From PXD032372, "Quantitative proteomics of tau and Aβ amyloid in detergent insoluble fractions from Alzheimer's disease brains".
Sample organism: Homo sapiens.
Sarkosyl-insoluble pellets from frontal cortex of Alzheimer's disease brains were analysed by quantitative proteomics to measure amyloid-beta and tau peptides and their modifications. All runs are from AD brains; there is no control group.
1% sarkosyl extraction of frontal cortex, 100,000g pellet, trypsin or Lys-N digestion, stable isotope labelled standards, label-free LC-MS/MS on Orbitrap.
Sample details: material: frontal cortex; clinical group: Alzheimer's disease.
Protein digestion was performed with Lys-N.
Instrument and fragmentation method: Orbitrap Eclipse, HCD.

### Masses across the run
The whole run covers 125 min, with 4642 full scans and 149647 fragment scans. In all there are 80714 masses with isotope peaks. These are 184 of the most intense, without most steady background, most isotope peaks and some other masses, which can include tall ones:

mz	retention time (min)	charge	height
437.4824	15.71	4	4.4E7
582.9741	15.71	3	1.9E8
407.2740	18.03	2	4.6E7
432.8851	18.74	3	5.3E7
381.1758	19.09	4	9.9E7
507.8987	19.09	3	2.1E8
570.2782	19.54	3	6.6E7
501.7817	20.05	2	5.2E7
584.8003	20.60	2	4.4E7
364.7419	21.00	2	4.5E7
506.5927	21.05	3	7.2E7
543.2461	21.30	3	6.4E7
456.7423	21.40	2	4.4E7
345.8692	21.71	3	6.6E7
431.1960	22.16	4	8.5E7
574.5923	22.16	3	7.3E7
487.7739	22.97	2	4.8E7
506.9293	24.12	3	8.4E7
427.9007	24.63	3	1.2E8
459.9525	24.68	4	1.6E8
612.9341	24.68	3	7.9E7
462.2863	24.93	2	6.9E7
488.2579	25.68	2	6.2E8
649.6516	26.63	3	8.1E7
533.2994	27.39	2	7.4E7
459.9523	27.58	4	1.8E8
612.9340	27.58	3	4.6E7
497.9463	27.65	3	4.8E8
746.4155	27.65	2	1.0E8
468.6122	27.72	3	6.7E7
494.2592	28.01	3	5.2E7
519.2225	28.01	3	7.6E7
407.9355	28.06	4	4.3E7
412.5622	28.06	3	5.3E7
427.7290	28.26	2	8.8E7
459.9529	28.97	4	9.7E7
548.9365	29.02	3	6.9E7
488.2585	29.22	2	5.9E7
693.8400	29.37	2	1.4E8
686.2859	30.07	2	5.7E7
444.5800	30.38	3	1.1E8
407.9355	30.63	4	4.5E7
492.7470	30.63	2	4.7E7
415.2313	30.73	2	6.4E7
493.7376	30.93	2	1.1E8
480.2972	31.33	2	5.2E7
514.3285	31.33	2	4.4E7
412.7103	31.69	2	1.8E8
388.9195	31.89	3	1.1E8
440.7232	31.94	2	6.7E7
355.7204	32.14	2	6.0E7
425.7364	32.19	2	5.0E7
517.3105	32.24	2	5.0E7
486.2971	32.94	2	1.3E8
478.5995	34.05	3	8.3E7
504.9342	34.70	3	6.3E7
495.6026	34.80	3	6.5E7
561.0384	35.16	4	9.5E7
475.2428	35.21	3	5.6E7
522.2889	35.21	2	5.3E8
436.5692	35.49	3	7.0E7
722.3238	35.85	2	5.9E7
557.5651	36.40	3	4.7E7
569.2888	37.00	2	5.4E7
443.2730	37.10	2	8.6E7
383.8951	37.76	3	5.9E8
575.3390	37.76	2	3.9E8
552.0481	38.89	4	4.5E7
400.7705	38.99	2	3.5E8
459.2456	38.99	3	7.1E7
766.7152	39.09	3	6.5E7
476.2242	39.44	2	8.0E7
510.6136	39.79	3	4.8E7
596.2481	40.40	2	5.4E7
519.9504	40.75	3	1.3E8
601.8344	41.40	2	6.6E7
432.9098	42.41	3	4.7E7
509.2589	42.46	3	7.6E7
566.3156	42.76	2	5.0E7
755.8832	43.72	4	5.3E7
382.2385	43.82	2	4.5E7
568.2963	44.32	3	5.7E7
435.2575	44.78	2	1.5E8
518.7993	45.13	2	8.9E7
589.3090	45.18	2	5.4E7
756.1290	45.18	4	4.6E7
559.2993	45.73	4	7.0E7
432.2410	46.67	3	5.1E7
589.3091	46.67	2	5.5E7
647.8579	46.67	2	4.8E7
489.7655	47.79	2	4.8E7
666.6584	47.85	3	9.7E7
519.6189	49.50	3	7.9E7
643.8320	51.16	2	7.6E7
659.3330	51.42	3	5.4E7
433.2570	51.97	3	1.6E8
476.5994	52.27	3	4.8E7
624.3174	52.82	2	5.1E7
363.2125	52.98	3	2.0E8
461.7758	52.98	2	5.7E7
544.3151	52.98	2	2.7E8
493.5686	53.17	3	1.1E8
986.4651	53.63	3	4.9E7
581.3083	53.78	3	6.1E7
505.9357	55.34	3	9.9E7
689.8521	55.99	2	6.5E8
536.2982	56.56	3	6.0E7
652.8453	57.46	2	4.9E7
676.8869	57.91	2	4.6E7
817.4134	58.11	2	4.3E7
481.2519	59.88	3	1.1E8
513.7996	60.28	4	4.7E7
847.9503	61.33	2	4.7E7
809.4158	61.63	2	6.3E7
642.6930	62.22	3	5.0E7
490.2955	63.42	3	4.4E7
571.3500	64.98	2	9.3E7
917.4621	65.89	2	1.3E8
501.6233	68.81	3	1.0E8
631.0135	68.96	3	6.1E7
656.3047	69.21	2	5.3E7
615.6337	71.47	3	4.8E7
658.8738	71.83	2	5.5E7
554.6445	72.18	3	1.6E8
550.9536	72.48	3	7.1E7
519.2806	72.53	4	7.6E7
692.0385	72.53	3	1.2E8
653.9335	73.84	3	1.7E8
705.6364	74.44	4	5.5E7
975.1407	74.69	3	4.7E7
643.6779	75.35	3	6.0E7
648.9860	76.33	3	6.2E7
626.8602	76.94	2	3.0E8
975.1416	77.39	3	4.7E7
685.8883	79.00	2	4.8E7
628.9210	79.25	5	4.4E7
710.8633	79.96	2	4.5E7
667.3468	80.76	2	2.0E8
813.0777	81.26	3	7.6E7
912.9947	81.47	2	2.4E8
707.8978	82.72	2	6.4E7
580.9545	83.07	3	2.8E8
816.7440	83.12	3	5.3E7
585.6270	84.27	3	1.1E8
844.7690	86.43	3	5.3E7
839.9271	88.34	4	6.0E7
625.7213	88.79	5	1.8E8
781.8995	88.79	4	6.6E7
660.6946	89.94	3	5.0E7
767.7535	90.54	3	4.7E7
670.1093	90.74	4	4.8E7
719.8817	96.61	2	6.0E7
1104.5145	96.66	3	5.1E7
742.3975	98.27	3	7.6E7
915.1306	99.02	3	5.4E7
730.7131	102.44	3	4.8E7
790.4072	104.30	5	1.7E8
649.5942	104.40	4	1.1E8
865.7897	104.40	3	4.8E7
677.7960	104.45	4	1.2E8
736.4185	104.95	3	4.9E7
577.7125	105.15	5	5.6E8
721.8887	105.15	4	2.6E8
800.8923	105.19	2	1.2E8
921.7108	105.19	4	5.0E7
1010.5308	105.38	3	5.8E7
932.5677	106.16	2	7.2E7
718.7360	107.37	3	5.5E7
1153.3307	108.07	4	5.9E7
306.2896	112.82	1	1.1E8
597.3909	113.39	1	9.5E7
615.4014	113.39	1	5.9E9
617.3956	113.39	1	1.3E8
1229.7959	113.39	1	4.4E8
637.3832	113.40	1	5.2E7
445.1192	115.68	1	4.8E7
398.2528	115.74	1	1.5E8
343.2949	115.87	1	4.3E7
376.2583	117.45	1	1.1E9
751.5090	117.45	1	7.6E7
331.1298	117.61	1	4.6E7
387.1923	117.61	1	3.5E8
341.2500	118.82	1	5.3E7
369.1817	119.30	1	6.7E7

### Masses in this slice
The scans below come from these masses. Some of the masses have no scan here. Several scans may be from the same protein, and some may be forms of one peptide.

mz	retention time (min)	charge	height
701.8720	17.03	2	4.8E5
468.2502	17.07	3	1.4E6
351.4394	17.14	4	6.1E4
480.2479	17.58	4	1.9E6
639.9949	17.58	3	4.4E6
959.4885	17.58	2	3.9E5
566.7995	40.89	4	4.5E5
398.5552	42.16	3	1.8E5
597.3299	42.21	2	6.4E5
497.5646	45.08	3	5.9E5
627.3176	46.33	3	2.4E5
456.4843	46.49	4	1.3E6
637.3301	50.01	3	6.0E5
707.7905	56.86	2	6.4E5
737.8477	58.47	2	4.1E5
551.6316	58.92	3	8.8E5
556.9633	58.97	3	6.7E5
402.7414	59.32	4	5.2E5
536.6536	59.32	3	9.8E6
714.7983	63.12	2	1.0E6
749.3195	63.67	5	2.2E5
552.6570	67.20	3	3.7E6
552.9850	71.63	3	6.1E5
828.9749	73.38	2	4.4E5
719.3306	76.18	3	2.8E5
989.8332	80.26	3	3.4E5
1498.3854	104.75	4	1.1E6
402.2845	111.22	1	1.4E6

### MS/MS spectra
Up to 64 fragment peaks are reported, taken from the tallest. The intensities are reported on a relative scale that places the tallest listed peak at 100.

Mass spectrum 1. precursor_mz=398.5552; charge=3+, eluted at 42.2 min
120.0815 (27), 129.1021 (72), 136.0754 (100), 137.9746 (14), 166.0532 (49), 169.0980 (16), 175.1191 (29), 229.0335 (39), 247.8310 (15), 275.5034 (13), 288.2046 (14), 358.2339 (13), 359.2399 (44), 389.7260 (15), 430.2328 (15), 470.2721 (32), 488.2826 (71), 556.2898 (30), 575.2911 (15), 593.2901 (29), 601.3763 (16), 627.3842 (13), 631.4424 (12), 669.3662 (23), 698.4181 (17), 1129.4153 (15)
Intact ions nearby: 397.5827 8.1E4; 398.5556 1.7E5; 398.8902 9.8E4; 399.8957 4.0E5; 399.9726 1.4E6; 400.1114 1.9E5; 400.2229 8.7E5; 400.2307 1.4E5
Peak annotations: 175.1191 is y1+, 288.2046 is y2+, 359.2399 is y3+, 488.2826 is y4+, 601.3763 is y5+, 430.2328 is b4+, 593.2901 is b5+, 470.2721 is y4-H2O+, 575.2911 is b5-H2O+, 136.0754 is Imm-Y
Match: KTEAYLEAIR
Estimated probability: 99%
Alternatives: none found
Protein: Secretogranin-3 (SCG3, Q8WXD2)

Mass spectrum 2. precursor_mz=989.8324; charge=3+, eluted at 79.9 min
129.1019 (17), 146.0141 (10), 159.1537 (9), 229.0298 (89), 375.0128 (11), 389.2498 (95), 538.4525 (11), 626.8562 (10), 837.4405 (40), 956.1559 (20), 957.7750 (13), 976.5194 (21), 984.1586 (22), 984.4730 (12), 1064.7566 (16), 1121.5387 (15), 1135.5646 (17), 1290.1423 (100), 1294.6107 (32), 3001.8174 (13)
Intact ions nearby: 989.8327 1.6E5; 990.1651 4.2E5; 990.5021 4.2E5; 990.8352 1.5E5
Peak annotations: 389.2498 is y3+, 837.4405 is y14++, 1121.5387 is y20++, 1294.6107 is b14+, 1135.5646 is b22++, 1290.1423 is b25++, 984.4730 is b19-H2O++, 984.1586 is precursor-NH3+++
Match: (ac)-SGGGVIRGPAGNNDC(cam)RIYVGNLPPDIRT
Estimated probability: 60%
Alternatives: none found
Protein: Serine/arginine-rich splicing factor 1 (SRSF1, Q07955), if the peptide is right

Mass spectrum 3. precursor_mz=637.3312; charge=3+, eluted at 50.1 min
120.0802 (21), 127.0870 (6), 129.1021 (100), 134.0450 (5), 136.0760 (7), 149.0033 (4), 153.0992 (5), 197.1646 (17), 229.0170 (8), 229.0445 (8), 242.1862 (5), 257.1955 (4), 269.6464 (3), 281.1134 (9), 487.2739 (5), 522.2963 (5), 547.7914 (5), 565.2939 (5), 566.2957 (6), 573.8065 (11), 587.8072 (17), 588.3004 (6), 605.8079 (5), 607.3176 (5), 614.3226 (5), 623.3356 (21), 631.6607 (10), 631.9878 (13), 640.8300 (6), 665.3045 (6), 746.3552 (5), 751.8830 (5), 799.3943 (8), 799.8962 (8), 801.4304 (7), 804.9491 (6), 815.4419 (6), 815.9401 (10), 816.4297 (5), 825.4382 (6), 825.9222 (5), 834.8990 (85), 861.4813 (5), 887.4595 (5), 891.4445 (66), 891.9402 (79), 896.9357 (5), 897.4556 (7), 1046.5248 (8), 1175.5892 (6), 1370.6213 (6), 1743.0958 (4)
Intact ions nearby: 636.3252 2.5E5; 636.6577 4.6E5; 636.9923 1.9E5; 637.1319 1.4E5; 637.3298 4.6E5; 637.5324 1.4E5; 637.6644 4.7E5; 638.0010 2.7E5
Peak annotations: 134.0450 is y1+, 281.1134 is y2+, 607.3176 is y5+, 1370.6213 is y11+, 834.8990 is y14++, 891.4445 is y15++, 242.1862 is b2+, 815.4419 is b14++, 631.6607 is precursor-NH3+++, 120.0802 is Imm-F, 136.0760 is Imm-Y, 815.9401 is b14++ iso1, 891.9402 is y15++ iso1
Match: KIAARIYEENDRAVFD
Estimated probability: 90%
Alternatives: none found
Protein: Secretogranin-3 (SCG3, Q8WXD2)

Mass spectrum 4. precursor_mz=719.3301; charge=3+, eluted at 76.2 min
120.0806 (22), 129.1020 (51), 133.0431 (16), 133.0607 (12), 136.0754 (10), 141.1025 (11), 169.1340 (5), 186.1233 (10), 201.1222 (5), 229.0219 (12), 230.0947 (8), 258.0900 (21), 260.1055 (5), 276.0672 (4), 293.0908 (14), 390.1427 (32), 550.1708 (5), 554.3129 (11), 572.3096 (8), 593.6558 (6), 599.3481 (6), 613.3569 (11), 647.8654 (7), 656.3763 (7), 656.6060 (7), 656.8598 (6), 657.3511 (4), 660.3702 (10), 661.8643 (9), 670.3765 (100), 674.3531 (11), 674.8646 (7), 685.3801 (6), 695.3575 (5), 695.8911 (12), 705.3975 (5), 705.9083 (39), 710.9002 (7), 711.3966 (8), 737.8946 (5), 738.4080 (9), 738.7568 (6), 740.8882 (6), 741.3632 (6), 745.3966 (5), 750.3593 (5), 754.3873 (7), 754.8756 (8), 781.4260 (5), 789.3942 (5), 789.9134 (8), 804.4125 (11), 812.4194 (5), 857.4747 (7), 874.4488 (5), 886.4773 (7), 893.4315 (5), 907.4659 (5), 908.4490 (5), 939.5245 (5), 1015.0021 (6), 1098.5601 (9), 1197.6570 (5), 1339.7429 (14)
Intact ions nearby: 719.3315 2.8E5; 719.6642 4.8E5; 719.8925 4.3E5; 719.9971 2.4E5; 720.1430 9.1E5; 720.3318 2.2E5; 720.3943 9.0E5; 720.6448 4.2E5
Peak annotations: 133.0607 is y1+, 293.0908 is y2+, 390.1427 is y3+, 550.1708 is y4+, 572.3096 is b5+, 685.3801 is b6+, 674.3531 is b12++, 754.3873 is b13++, 276.0672 is y2-NH3+, 120.0806 is Imm-F, 133.0431 is Imm-C(cam)
Match: KNLTDLGKFC(cam)GLC(cam)VC(cam)PC(cam)N
Estimated probability: 90%
Alternatives: none found
Protein: Synaptosomal-associated protein 25 (SNAP25, P60880)

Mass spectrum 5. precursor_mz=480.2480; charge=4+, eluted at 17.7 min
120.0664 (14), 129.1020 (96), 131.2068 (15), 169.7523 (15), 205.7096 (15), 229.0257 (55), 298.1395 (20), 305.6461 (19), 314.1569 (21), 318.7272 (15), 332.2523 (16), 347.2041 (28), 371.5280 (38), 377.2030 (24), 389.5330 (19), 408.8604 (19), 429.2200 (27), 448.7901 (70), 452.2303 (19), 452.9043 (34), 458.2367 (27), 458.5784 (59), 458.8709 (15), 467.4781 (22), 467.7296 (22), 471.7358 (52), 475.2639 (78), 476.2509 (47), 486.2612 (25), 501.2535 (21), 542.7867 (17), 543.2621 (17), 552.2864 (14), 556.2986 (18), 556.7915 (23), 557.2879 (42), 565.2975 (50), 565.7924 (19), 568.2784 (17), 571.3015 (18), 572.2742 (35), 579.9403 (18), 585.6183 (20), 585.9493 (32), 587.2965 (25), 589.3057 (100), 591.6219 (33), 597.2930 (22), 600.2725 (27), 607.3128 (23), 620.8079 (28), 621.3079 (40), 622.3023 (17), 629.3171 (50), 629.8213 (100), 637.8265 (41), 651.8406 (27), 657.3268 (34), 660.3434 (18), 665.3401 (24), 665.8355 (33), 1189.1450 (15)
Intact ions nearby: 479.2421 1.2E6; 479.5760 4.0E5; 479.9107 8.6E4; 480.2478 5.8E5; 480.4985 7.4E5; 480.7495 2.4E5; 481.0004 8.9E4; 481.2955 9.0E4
Peak annotations: 120.0664 is y1+, 347.2041 is y3+, 475.2639 is y4+, 589.3057 is y5+, 660.3434 is y6+, 587.2965 is y10++, 637.8265 is y11++, 597.2930 is y16+++, 565.2975 is b10++, 377.2030 is b10+++, 629.8213 is b11++, 665.3401 is b12++, 458.2367 is y4-NH3+, 571.3015 is y5-H2O+, 572.2742 is y5-NH3+, 629.3171 is y11-NH3++, 298.1395 is b3-NH3+, 314.1569 is b6-NH3++, 556.2986 is b10-H2O++, 556.7915 is b10-NH3++, 621.3079 is b11-NH3++, 665.8355 is b12++ iso1
Match: KADSNKTRIDEANQRAT
Estimated probability: 99%
Alternatives: none found
Protein: Synaptosomal-associated protein 25 (SNAP25, P60880)

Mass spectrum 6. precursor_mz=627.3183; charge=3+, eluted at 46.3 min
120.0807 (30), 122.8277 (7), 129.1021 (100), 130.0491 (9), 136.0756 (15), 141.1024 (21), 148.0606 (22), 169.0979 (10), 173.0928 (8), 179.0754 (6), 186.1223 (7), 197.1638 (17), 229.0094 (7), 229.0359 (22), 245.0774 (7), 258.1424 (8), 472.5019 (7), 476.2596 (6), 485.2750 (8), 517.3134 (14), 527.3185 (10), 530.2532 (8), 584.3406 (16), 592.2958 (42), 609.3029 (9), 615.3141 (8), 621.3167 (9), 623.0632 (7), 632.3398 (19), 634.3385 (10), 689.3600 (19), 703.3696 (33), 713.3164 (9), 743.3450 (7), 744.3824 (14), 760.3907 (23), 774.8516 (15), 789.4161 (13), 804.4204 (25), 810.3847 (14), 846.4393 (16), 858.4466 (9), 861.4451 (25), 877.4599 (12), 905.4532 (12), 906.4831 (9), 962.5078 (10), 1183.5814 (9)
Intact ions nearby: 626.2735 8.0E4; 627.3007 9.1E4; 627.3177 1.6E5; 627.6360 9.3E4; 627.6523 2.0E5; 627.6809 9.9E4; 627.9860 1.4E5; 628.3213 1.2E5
Peak annotations: 517.3134 is y4+, 632.3398 is y5+, 703.3696 is y6+, 804.4204 is y7+, 905.4532 is y8+, 713.3164 is y12++, 186.1223 is b1+, 584.3406 is b5+, 846.4393 is b7+, 615.3141 is y5-NH3+, 141.1024 is b2-H2O++, 530.2532 is b9-NH3++, 621.3167 is precursor-H2O+++, 120.0807 is Imm-F
Match: (cam)-KLGVEFDETTADDRKV
Estimated probability: 45%
Alternatives: KLGVEFDE(cam)TTADDRKV (confidence 10%); KLGVEFD(cam)ETTADDRKV (confidence 10%); K(cam)LGVEFDETTADDRKV (confidence 10%)
The doubt is over which residue is modified.
Protein: Fatty acid-binding protein, heart (FABP3, P05413), if the peptide is right

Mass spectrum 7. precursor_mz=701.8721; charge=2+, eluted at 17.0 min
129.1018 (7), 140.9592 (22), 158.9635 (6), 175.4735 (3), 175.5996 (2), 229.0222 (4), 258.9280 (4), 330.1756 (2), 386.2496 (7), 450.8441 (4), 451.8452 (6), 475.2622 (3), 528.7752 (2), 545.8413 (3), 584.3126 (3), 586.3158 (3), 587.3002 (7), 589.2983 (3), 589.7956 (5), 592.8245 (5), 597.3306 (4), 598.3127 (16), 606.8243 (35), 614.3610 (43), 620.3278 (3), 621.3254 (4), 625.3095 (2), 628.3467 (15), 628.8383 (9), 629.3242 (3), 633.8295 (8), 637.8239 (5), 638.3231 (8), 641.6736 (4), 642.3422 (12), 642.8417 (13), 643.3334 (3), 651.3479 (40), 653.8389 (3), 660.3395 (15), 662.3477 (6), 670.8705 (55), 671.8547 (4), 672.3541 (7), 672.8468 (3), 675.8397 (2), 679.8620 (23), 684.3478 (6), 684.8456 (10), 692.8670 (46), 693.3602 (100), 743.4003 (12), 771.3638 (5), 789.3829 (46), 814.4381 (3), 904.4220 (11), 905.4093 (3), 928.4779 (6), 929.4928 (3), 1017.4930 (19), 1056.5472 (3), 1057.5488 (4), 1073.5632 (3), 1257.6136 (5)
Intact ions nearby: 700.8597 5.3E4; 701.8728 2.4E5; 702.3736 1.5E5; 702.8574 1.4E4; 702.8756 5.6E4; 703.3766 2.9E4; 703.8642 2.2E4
Relative to scan 5, the neutral mass is about 515.23 Da lighter. Recurring here: that scan's y4+, y5+, y6+, y10++ and y11++.
Peak annotations: 475.2622 is y4+, 589.2983 is y5+, 660.3395 is y6+, 789.3829 is y7+, 1017.4930 is y9+, 587.3002 is y10++, 637.8239 is y11++, 386.2496 is b3+, 614.3610 is b5+, 743.4003 is b6+, 814.4381 is b7+, 928.4779 is b8+, 1056.5472 is b9+, 528.7752 is b9++, 606.8243 is b10++, 642.3422 is b11++, 330.1756 is y3-NH3+, 1257.6136 is y11-NH3+, 597.3306 is b5-NH3+, 598.3127 is b10-NH3++, 633.8295 is b11-NH3++, 692.8670 is precursor-H2O++, 693.3602 is precursor-NH3++, 638.3231 is y11++ iso1, 642.8417 is b11++ iso1
Match: KTRIDEANQRAT
Estimated probability: 99%
Alternatives: none found
Protein: Synaptosomal-associated protein 25 (SNAP25, P60880)

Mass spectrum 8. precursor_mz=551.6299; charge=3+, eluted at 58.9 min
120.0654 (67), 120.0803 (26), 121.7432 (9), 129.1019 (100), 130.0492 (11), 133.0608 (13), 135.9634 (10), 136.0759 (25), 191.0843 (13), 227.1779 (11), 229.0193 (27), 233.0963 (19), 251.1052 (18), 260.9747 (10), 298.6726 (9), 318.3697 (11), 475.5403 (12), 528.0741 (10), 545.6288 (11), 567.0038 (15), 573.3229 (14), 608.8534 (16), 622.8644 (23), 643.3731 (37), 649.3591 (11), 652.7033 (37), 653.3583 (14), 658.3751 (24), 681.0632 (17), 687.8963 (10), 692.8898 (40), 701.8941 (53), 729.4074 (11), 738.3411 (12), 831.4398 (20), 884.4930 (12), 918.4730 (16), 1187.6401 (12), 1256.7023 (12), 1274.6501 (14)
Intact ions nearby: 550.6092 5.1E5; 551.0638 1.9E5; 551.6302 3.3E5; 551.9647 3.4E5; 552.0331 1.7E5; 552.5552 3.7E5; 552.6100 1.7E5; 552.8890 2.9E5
Peak annotations: 120.0654 is y1+, 251.1052 is y2+, 573.3229 is b11++, 622.8644 is b12++, 658.3751 is b13++, 701.8941 is b14++, 233.0963 is y2-H2O+, 692.8898 is b14-H2O++, 545.6288 is precursor-H2O+++, 120.0803 is Imm-F
Match: KSLGVGFATRQVASMT
Estimated probability: 90%
Alternatives: none found
Protein: Fatty acid-binding protein, heart (FABP3, P05413)

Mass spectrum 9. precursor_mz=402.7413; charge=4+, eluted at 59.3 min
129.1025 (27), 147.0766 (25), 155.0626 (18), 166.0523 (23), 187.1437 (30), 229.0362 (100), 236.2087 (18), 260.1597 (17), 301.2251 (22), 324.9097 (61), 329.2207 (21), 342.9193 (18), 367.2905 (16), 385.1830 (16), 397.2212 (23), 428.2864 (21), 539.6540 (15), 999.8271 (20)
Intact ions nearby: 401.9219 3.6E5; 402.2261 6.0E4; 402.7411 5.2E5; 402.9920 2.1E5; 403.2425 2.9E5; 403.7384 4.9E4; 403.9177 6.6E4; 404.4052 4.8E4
Peak annotations: 147.0766 is y1+, 260.1597 is y2+, 397.2212 is y3+, 329.2207 is b3+, 428.2864 is b4+, 301.2251 is a3+
Match: KSIVTLDGGKLVHLQ
Estimated probability: 90%
Alternatives: none found
Protein: Fatty acid-binding protein, heart (FABP3, P05413)

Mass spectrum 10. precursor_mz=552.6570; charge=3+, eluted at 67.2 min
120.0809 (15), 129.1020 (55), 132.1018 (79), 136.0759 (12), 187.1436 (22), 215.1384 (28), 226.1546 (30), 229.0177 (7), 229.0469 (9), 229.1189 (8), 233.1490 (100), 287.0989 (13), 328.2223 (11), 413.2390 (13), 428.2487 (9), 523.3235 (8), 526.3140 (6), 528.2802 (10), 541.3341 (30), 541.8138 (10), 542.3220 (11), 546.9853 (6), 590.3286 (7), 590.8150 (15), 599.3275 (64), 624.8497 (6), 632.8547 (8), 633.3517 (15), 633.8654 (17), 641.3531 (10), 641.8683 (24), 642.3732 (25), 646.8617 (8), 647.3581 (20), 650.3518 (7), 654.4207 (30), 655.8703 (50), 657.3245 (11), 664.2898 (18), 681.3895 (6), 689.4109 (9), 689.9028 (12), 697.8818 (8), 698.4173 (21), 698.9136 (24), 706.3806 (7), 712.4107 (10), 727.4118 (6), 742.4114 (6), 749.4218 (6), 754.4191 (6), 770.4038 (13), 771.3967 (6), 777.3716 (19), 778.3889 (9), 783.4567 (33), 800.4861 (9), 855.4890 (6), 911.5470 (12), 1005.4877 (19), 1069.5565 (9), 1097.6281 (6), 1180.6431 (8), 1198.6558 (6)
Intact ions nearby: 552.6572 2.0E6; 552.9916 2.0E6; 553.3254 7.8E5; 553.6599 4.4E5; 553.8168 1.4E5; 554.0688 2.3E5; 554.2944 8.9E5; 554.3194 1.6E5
Peak annotations: 132.1018 is y1+, 233.1490 is y2+, 226.1546 is b2+, 428.2487 is b4+, 541.3341 is b5+, 654.4207 is b6+, 783.4567 is b7+, 911.5470 is b8+, 541.8138 is b10++, 599.3275 is b11++, 655.8703 is b12++, 712.4107 is b13++, 215.1384 is y2-H2O+, 328.2223 is y3-H2O+, 855.4890 is y8-H2O+, 1097.6281 is y10-H2O+, 523.3235 is b5-H2O+, 590.8150 is b11-NH3++, 646.8617 is b12-H2O++, 647.3581 is b12-NH3++, 754.4191 is b14-NH3++, 546.9853 is precursor-NH3+++, 229.1189 is internal DI, 287.0989 is internal NGD, 413.2390 is internal PTTI
Match: KPTTIIEKNGDILTL
Estimated probability: 99%
Alternatives: none found
Protein: Fatty acid-binding protein, heart (FABP3, P05413)

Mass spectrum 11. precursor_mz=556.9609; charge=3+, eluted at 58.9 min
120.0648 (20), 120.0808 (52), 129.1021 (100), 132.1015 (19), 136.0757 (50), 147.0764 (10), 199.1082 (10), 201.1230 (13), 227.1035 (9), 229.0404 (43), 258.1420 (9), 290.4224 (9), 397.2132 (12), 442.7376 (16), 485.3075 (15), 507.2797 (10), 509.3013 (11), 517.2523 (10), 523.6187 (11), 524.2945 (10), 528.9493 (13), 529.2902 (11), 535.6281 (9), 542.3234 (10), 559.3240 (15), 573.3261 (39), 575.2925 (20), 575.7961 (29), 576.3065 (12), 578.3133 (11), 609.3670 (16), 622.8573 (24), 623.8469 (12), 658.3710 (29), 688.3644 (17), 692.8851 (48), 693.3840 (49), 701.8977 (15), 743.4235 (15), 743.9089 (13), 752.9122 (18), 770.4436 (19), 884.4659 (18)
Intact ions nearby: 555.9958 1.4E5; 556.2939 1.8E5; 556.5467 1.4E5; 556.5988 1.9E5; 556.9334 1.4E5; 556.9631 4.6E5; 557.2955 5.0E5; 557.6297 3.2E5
Relative to scan 8, this peptide measures about 15.99 Da heavier. The peaks in common include that scan's b11++, b12++, b13++, b14++ and y1+.
Peak annotations: 120.0648 is y1+, 485.3075 is b5+, 542.3234 is b6+, 509.3013 is b10++, 573.3261 is b11++, 622.8573 is b12++, 658.3710 is b13++, 701.8977 is b14++, 199.1082 is b2-NH3+, 692.8851 is b14-H2O++, 693.3840 is b14-NH3++, 535.6281 is precursor-CH4SO+++, 258.1420 is internal SLG, 120.0808 is Imm-F
Match: KSLGVGFATRQVASM(ox)T
Estimated probability: 99%
Alternatives: none found
Protein: Fatty acid-binding protein, heart (FABP3, P05413)

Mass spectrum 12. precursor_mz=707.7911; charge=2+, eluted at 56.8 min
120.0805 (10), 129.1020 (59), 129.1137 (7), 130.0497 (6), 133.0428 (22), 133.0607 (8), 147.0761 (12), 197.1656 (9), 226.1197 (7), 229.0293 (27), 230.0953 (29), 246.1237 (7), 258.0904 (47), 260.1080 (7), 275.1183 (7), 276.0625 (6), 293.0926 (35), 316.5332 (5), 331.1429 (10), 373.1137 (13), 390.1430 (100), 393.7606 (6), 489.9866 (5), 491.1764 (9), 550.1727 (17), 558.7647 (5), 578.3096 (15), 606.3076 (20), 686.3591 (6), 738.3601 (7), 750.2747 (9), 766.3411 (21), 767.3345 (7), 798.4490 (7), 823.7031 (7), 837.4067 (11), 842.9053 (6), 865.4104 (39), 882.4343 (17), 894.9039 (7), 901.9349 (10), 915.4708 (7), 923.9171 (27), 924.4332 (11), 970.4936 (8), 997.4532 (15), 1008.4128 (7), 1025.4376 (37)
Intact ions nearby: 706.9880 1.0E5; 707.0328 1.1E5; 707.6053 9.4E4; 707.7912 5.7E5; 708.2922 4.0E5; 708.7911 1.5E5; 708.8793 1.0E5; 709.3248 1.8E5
Relative to scan 4, the neutral mass is about 741.40 Da lighter. Recurring here: that scan's y1+, y2+, y3+ and y4+.
Peak annotations: 133.0607 is y1+, 293.0926 is y2+, 390.1430 is y3+, 550.1727 is y4+, 606.3076 is b5+, 766.3411 is b6+, 865.4104 is b7+, 1025.4376 is b8+, 276.0625 is y2-NH3+, 373.1137 is y3-NH3+, 1008.4128 is b8-NH3+, 578.3096 is a5+, 837.4067 is a7+, 230.0953 is internal C(cam)P-CO, 258.0904 is internal C(cam)P, 260.1080 is internal C(cam)V, 331.1429 is internal C(cam)GL, 491.1764 is internal C(cam)GLC(cam), 120.0805 is Imm-F, 133.0428 is Imm-C(cam)
Match: KFC(cam)GLC(cam)VC(cam)PC(cam)N
Estimated probability: 99%
Alternatives: none found
Protein: Synaptosomal-associated protein 25 (SNAP25, P60880)

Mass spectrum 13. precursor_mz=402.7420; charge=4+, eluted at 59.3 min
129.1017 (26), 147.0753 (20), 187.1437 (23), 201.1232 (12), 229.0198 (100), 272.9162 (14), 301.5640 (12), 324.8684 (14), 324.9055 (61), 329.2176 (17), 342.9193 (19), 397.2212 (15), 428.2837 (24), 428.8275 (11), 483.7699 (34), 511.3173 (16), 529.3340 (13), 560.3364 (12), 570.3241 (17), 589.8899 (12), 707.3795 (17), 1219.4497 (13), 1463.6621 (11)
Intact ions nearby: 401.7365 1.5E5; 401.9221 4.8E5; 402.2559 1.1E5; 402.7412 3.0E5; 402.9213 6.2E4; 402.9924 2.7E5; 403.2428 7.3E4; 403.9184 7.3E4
Same precursor as scan 9 and at about the same time. Recurring here: scan 9's b3+, b4+, y1+ and y3+.
Peak annotations: 147.0753 is y1+, 397.2212 is y3+, 483.7699 is y9++, 329.2176 is b3+, 428.2837 is b4+, 529.3340 is b5+, 511.3173 is b5-H2O+
Match: KSIVTLDGGKLVHLQ
Estimated probability: 90%
Alternatives: none found
Protein: Fatty acid-binding protein, heart (FABP3, P05413)

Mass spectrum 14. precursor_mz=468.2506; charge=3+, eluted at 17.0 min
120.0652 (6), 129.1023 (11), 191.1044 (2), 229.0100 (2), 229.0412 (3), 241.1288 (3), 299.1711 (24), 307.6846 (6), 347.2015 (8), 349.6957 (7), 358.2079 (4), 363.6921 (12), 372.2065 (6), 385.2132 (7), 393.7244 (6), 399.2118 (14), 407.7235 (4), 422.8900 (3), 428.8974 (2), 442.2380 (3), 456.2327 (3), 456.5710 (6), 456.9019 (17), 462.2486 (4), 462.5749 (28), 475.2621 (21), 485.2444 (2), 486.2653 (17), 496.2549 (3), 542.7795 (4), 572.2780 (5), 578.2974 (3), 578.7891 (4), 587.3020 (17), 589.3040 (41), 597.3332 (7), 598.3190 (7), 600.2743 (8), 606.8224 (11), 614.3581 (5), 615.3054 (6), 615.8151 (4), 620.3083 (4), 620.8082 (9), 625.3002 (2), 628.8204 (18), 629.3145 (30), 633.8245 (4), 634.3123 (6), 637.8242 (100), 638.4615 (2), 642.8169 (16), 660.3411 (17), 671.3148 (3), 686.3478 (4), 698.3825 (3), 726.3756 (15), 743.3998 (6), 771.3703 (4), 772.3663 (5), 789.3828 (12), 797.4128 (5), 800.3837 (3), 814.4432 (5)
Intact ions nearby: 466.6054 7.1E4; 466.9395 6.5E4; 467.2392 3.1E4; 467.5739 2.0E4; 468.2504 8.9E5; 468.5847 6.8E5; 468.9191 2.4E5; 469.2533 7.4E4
Same neutral mass as scan 7, in a different charge state and at about the same time. Shared peaks include that scan's b7+, b10++, y4+, y5+, y6+, y7+, y10++ and y11++.
Peak annotations: 120.0652 is y1+, 191.1044 is y2+, 347.2015 is y3+, 475.2621 is y4+, 589.3040 is y5+, 660.3411 is y6+, 789.3828 is y7+, 587.3020 is y10++, 637.8242 is y11++, 614.3581 is b5+, 307.6846 is b5++, 743.3998 is b6+, 372.2065 is b6++, 814.4432 is b7+, 407.7235 is b7++, 606.8224 is b10++, 572.2780 is y5-NH3+, 771.3703 is y7-H2O+, 772.3663 is y7-NH3+, 578.2974 is y10-H2O++, 578.7891 is y10-NH3++, 628.8204 is y11-H2O++, 629.3145 is y11-NH3++, 597.3332 is b5-NH3+, 299.1711 is b5-NH3++, 726.3756 is b6-NH3+, 363.6921 is b6-NH3++, 797.4128 is b7-NH3+, 399.2118 is b7-NH3++, 456.2327 is b8-NH3++, 598.3190 is b10-NH3++, 633.8245 is b11-NH3++, 462.2486 is precursor-H2O+++, 462.5749 is precursor-NH3+++, 486.2653 is internal TRID
Match: KTRIDEANQRAT
Estimated probability: 99%
Alternatives: none found
Protein: Synaptosomal-associated protein 25 (SNAP25, P60880)

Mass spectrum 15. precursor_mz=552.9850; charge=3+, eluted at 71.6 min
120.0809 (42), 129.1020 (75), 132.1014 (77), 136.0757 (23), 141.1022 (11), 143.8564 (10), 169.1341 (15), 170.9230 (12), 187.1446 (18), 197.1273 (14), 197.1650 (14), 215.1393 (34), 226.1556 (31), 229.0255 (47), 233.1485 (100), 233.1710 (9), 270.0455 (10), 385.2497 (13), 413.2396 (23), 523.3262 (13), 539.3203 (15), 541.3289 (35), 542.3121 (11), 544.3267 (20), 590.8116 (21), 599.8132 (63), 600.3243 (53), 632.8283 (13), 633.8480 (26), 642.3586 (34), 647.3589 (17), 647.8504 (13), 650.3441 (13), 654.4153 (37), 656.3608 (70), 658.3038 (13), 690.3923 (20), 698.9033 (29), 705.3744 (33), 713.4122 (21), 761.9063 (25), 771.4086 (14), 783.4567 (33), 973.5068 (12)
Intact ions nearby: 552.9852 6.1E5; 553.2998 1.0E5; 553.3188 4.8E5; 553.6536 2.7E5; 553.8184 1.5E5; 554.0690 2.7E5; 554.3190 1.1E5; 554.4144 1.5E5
Against scan 10, this peptide measures about 0.98 Da heavier. The peaks in common include scan 10's b2+, b5+, b6+, b7+, y1+ and y2+. Shifted by that mass, divided by the ion's charge: scan 10's b10++ to 542.3121, b11++ to 599.8132, b12++ to 656.3608.
Peak annotations: 132.1014 is y1+, 233.1485 is y2+, 226.1556 is b2+, 541.3289 is b5+, 654.4153 is b6+, 783.4567 is b7+, 542.3121 is b10++, 599.8132 is b11++, 656.3608 is b12++, 215.1393 is y2-H2O+, 523.3262 is b5-H2O+, 590.8116 is b11-H2O++, 647.3589 is b12-H2O++, 647.8504 is b12-NH3++, 413.2396 is internal PTTI
Match: KPTTIIEKN(deam)GDILTL
Estimated probability: 95%
Alternatives: none found
Protein: Fatty acid-binding protein, heart (FABP3, P05413)

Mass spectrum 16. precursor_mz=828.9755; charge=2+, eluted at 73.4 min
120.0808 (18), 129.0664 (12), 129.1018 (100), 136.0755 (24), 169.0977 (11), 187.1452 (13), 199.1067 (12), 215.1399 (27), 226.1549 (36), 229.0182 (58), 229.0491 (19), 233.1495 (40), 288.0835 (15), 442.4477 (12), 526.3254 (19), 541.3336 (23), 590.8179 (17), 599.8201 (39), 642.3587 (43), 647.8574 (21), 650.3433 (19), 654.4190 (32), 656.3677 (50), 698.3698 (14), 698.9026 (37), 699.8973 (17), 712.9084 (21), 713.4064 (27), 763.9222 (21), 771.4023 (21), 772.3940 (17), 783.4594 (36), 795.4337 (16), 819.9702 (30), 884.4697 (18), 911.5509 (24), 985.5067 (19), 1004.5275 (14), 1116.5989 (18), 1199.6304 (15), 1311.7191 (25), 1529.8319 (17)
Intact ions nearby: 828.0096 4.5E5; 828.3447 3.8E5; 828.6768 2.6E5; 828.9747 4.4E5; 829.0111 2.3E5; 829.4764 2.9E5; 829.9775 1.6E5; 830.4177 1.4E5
The same neutral mass as scan 15, in a different charge state, but 2 min later. Shared peaks include scan 15's b2+, b5+, b6+, b7+, b11++, b12++ and y2+.
Peak annotations: 233.1495 is y2+, 226.1549 is b2+, 541.3336 is b5+, 654.4190 is b6+, 783.4594 is b7+, 911.5509 is b8+, 599.8201 is b11++, 1311.7191 is b12+, 656.3677 is b12++, 712.9084 is b13++, 215.1399 is y2-H2O+, 590.8179 is b11-H2O++, 819.9702 is precursor-H2O++, 199.1067 is internal PT, 288.0835 is internal N(deam)GD, 526.3254 is internal PTTII, 713.4064 is b13++ iso1
Match: KPTTIIEKN(deam)GDILTL
Estimated probability: 90%
Alternatives: none found
Protein: Fatty acid-binding protein, heart (FABP3, P05413)

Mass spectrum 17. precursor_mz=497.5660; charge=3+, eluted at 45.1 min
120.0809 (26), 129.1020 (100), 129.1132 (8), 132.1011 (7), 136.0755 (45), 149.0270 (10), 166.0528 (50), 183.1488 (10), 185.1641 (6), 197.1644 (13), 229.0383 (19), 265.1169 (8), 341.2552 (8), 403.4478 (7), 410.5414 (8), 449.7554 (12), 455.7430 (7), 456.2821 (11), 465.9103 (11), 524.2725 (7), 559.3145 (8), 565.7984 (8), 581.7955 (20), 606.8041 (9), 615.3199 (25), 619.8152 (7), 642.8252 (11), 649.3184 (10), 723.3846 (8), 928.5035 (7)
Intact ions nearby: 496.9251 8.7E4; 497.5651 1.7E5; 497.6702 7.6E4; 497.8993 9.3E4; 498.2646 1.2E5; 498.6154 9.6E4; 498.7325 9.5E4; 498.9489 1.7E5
Peak annotations: 166.0528 is y1+, 341.2552 is b3+, 456.2821 is b4+, 524.2725 is b9++, 581.7955 is b10++, 265.1169 is y2-CH4SO+, 120.0809 is Imm-F, 136.0755 is Imm-Y
Match: KLVDSKNFDDYM(ox)
Estimated probability: 90%
Alternatives: none found
Protein: Fatty acid-binding protein, heart (FABP3, P05413)

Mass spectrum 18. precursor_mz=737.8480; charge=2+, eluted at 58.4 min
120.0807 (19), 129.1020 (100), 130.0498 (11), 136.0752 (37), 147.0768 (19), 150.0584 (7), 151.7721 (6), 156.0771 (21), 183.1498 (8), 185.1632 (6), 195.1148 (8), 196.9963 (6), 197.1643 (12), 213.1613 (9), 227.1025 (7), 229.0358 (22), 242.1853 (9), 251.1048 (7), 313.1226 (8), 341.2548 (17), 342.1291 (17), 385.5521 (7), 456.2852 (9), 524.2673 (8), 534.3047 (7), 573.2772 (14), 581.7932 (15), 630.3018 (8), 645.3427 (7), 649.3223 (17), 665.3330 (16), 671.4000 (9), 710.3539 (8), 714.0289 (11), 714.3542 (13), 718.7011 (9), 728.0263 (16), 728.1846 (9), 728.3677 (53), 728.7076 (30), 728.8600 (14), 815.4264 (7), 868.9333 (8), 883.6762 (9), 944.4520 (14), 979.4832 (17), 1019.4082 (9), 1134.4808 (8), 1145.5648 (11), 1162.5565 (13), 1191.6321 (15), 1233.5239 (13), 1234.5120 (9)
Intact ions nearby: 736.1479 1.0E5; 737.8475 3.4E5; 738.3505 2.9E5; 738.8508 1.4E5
Against scan 17, the neutral mass is about 15.99 Da lighter. Recurring here: that scan's b3+, b4+, b9++ and b10++. Shifted by that mass: scan 17's y1+ to 150.0584.
Peak annotations: 150.0584 is y1+, 313.1226 is y2+, 1019.4082 is y8+, 1233.5239 is y10+, 242.1853 is b2+, 341.2548 is b3+, 456.2852 is b4+, 671.4000 is b6+, 524.2673 is b9++, 1162.5565 is b10+, 581.7932 is b10++, 1145.5648 is b10-NH3+, 573.2772 is b10-NH3++, 120.0807 is Imm-F, 136.0752 is Imm-Y
Match: KLVDSKNFDDYM
Estimated probability: 99%
Alternatives: none found
Protein: Fatty acid-binding protein, heart (FABP3, P05413)

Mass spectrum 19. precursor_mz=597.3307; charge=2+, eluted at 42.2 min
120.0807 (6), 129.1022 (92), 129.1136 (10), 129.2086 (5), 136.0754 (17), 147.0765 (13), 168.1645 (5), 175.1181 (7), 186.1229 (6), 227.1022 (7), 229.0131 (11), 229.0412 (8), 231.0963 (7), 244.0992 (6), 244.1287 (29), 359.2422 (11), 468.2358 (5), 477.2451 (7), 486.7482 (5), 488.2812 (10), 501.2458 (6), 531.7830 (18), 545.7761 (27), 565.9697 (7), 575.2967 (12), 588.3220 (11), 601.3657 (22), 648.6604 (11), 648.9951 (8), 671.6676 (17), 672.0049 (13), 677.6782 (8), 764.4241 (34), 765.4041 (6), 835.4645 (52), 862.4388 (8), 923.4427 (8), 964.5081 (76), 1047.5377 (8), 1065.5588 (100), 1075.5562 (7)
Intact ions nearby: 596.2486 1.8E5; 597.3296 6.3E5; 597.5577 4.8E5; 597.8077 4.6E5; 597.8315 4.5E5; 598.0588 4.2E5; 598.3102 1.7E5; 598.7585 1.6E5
The same neutral mass as scan 1, in a different charge state and at about the same time. Recurring here: that scan's y1+, y3+, y4+ and y5+.
Peak annotations: 175.1181 is y1+, 359.2422 is y3+, 488.2812 is y4+, 601.3657 is y5+, 764.4241 is y6+, 835.4645 is y7+, 964.5081 is y8+, 1065.5588 is y9+, 1047.5377 is y9-H2O+, 588.3220 is precursor-H2O++, 231.0963 is internal TE, 129.1136 is Imm-R, 136.0754 is Imm-Y
Match: KTEAYLEAIR
Estimated probability: 99%
Alternatives: none found
Protein: Secretogranin-3 (SCG3, Q8WXD2)

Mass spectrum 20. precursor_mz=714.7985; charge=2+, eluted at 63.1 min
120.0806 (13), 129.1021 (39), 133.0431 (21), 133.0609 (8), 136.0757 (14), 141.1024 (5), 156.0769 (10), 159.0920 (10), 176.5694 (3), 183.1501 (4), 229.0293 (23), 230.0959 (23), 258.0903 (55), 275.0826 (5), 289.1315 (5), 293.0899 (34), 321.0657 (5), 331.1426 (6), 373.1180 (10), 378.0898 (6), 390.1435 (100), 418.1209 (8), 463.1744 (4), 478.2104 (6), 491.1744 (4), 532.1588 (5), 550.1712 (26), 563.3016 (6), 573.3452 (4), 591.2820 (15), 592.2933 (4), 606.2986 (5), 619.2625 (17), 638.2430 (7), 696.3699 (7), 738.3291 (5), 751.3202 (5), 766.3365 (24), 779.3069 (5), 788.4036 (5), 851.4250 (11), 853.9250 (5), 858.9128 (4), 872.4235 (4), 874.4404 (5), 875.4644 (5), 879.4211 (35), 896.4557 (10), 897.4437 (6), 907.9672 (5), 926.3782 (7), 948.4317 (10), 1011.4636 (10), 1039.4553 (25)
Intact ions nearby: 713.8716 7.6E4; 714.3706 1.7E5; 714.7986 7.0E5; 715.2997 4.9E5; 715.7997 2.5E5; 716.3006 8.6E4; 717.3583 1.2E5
Peak annotations: 133.0609 is y1+, 293.0899 is y2+, 390.1435 is y3+, 550.1712 is y4+, 289.1315 is b2+, 619.2625 is b5+, 766.3365 is b6+, 879.4211 is b7+, 1039.4553 is b8+, 275.0826 is y2-H2O+, 373.1180 is y3-NH3+, 851.4250 is a7+, 230.0959 is internal C(cam)P-CO, 258.0903 is internal C(cam)P, 321.0657 is internal C(cam)C(cam), 331.1426 is internal C(cam)GL, 378.0898 is internal C(cam)C(cam)G, 418.1209 is internal C(cam)PC(cam), 478.2104 is internal C(cam)GLF, 491.1744 is internal C(cam)C(cam)GL, 120.0806 is Imm-F, 133.0431 is Imm-C(cam)
Match: KC(cam)C(cam)GLFIC(cam)PC(cam)N
Estimated probability: 99%
Alternatives: none found
Protein: a variant or close relative of Synaptosomal-associated protein 25 (SNAP25, P60880)

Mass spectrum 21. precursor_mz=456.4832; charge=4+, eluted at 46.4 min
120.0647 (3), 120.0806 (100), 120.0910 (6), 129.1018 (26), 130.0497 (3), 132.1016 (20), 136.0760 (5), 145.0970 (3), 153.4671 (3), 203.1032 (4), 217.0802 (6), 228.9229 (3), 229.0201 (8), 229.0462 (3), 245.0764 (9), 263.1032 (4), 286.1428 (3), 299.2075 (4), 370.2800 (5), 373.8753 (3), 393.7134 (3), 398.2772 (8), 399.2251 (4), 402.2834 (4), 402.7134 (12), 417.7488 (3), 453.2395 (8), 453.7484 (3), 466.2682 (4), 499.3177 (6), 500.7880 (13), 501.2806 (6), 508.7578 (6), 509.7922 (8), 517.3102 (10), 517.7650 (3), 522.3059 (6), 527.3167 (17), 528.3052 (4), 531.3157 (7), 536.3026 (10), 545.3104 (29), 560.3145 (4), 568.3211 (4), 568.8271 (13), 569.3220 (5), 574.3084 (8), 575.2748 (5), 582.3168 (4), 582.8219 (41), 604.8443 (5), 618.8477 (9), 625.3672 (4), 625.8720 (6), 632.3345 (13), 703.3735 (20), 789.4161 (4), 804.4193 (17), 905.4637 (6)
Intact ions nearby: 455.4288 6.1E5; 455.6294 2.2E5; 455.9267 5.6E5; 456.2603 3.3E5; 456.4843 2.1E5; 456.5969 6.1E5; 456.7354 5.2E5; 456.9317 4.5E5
Peak annotations: 402.2834 is y3+, 517.3102 is y4+, 632.3345 is y5+, 703.3735 is y6+, 804.4193 is y7+, 402.7134 is y7++, 905.4637 is y8+, 453.2395 is y8++, 517.7650 is y9++, 575.2748 is y10++, 299.2075 is b3+, 398.2772 is b4+, 527.3167 is b5+, 789.4161 is b7+, 393.7134 is y7-H2O++, 508.7578 is y9-H2O++, 370.2800 is a4+, 203.1032 is internal TT, 217.0802 is internal DE-CO, 245.0764 is internal DE, 263.1032 is internal FD, 399.2251 is internal LGVE, 120.0806 is Imm-F
Match: KLGVEFDETTADDRKV
Estimated probability: 99%
Alternatives: none found
Protein: Fatty acid-binding protein, heart (FABP3, P05413)

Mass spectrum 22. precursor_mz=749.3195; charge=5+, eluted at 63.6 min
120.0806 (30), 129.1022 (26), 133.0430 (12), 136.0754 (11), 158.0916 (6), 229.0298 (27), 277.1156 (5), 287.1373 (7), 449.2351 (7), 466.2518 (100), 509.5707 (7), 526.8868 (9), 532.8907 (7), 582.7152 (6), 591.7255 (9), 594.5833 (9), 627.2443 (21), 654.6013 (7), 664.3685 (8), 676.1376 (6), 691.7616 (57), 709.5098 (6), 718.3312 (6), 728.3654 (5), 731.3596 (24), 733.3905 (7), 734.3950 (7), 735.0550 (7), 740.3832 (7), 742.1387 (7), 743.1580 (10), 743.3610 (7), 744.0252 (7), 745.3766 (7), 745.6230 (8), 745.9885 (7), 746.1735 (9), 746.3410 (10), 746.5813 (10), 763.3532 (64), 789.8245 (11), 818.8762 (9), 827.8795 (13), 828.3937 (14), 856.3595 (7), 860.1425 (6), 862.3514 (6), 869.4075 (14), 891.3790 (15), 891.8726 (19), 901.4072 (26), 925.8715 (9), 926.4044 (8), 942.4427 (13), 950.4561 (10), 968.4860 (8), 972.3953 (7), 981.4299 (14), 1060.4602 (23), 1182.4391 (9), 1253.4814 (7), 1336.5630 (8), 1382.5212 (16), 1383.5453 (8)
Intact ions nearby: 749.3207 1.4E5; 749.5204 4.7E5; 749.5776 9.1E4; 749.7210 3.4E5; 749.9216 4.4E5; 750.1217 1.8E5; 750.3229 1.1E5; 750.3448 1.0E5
Peak annotations: none made
Match: no confident match

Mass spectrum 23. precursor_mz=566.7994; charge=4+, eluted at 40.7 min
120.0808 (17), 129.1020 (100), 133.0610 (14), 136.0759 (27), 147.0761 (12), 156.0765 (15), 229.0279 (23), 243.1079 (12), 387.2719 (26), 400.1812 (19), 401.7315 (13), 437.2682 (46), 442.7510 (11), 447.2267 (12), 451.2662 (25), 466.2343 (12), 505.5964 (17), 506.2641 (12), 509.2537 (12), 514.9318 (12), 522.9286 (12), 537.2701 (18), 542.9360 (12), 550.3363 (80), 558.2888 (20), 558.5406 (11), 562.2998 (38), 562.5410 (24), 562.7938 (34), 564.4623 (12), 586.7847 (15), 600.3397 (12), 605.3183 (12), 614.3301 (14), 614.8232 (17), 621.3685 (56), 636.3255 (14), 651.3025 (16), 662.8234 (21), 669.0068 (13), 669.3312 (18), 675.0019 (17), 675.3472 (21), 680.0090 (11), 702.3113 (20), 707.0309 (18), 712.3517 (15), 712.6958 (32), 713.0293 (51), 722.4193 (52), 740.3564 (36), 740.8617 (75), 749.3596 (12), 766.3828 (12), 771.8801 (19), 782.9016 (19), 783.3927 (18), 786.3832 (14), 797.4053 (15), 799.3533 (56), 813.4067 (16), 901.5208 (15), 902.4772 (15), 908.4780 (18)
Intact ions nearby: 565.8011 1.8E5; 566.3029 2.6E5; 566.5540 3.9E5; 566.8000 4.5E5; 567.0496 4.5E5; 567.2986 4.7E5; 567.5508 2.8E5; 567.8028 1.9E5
Peak annotations: 387.2719 is y3+, 550.3363 is y4+, 621.3685 is y5+, 722.4193 is y6+, 908.4780 is y8+, 782.9016 is y13++, 675.0019 is y17+++, 712.6958 is y18+++, 614.3301 is b10++, 771.8801 is b13++, 514.9318 is b13+++, 605.3183 is b10-H2O++, 813.4067 is b14-H2O++, 562.2998 is precursor-H2O++++, 562.5410 is precursor-NH3++++, 120.0808 is Imm-F, 136.0759 is Imm-Y, 562.7938 is precursor-NH3++++ iso1, 713.0293 is y18+++ iso1
Match: KLDNTKFRSHEGETAYIRV
Estimated probability: 99%
Alternatives: none found
Protein: Serine/arginine-rich splicing factor 1 (SRSF1, Q07955)

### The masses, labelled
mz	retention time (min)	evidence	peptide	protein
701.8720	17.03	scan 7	KTRIDEANQRAT	SNAP25
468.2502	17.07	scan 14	KTRIDEANQRAT	SNAP25
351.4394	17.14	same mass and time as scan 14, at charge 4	KTRIDEANQRAT	SNAP25
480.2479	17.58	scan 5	KADSNKTRIDEANQRAT	SNAP25
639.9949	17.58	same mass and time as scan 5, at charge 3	KADSNKTRIDEANQRAT	SNAP25
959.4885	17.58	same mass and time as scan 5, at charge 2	KADSNKTRIDEANQRAT	SNAP25
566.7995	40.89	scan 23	KLDNTKFRSHEGETAYIRV	SRSF1
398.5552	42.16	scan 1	KTEAYLEAIR	SCG3
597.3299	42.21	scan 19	KTEAYLEAIR	SCG3
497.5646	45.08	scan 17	KLVDSKNFDDYM(ox)	FABP3
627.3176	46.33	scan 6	(cam)-KLGVEFDETTADDRKV (only a guess)	FABP3, if the peptide is right
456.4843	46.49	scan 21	KLGVEFDETTADDRKV	FABP3
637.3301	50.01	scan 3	KIAARIYEENDRAVFD	SCG3
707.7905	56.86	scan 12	KFC(cam)GLC(cam)VC(cam)PC(cam)N	SNAP25
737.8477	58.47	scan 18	KLVDSKNFDDYM	FABP3
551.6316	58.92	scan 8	KSLGVGFATRQVASMT	FABP3
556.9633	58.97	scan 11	KSLGVGFATRQVASM(ox)T	FABP3
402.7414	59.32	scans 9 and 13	KSIVTLDGGKLVHLQ	FABP3
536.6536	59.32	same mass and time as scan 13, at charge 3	KSIVTLDGGKLVHLQ	FABP3
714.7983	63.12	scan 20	KC(cam)C(cam)GLFIC(cam)PC(cam)N	a variant or close relative of SNAP25
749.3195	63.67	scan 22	unknown	-
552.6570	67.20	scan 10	KPTTIIEKNGDILTL	FABP3
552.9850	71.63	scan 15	KPTTIIEKN(deam)GDILTL	FABP3
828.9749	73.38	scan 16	KPTTIIEKN(deam)GDILTL	FABP3
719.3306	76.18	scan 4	KNLTDLGKFC(cam)GLC(cam)VC(cam)PC(cam)N	SNAP25
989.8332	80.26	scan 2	(ac)-SGGGVIRGPAGNNDC(cam)RIYVGNLPPDIRT (uncertain)	SRSF1, if the peptide is right
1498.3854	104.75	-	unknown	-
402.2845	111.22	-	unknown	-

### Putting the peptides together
- Scans 1, 3 and 19: 2 peptides of Secretogranin-3 (SCG3, Q8WXD2). These scans cover residues 154-169 and 404-413 of its 468 residues.
- Scans 4, 5, 7, 12, 14 and 20: 5 peptides of Synaptosomal-associated protein 25 (SNAP25, P60880) or of its close relatives.
- Scans 8, 9, 10, 11, 13, 15, 16, 17, 18 and 21: 5 peptides of Fatty acid-binding protein, heart (FABP3, P05413). These scans cover residues 10-52 and 66-96 of its 133 residues. Scan 6 may belong here too.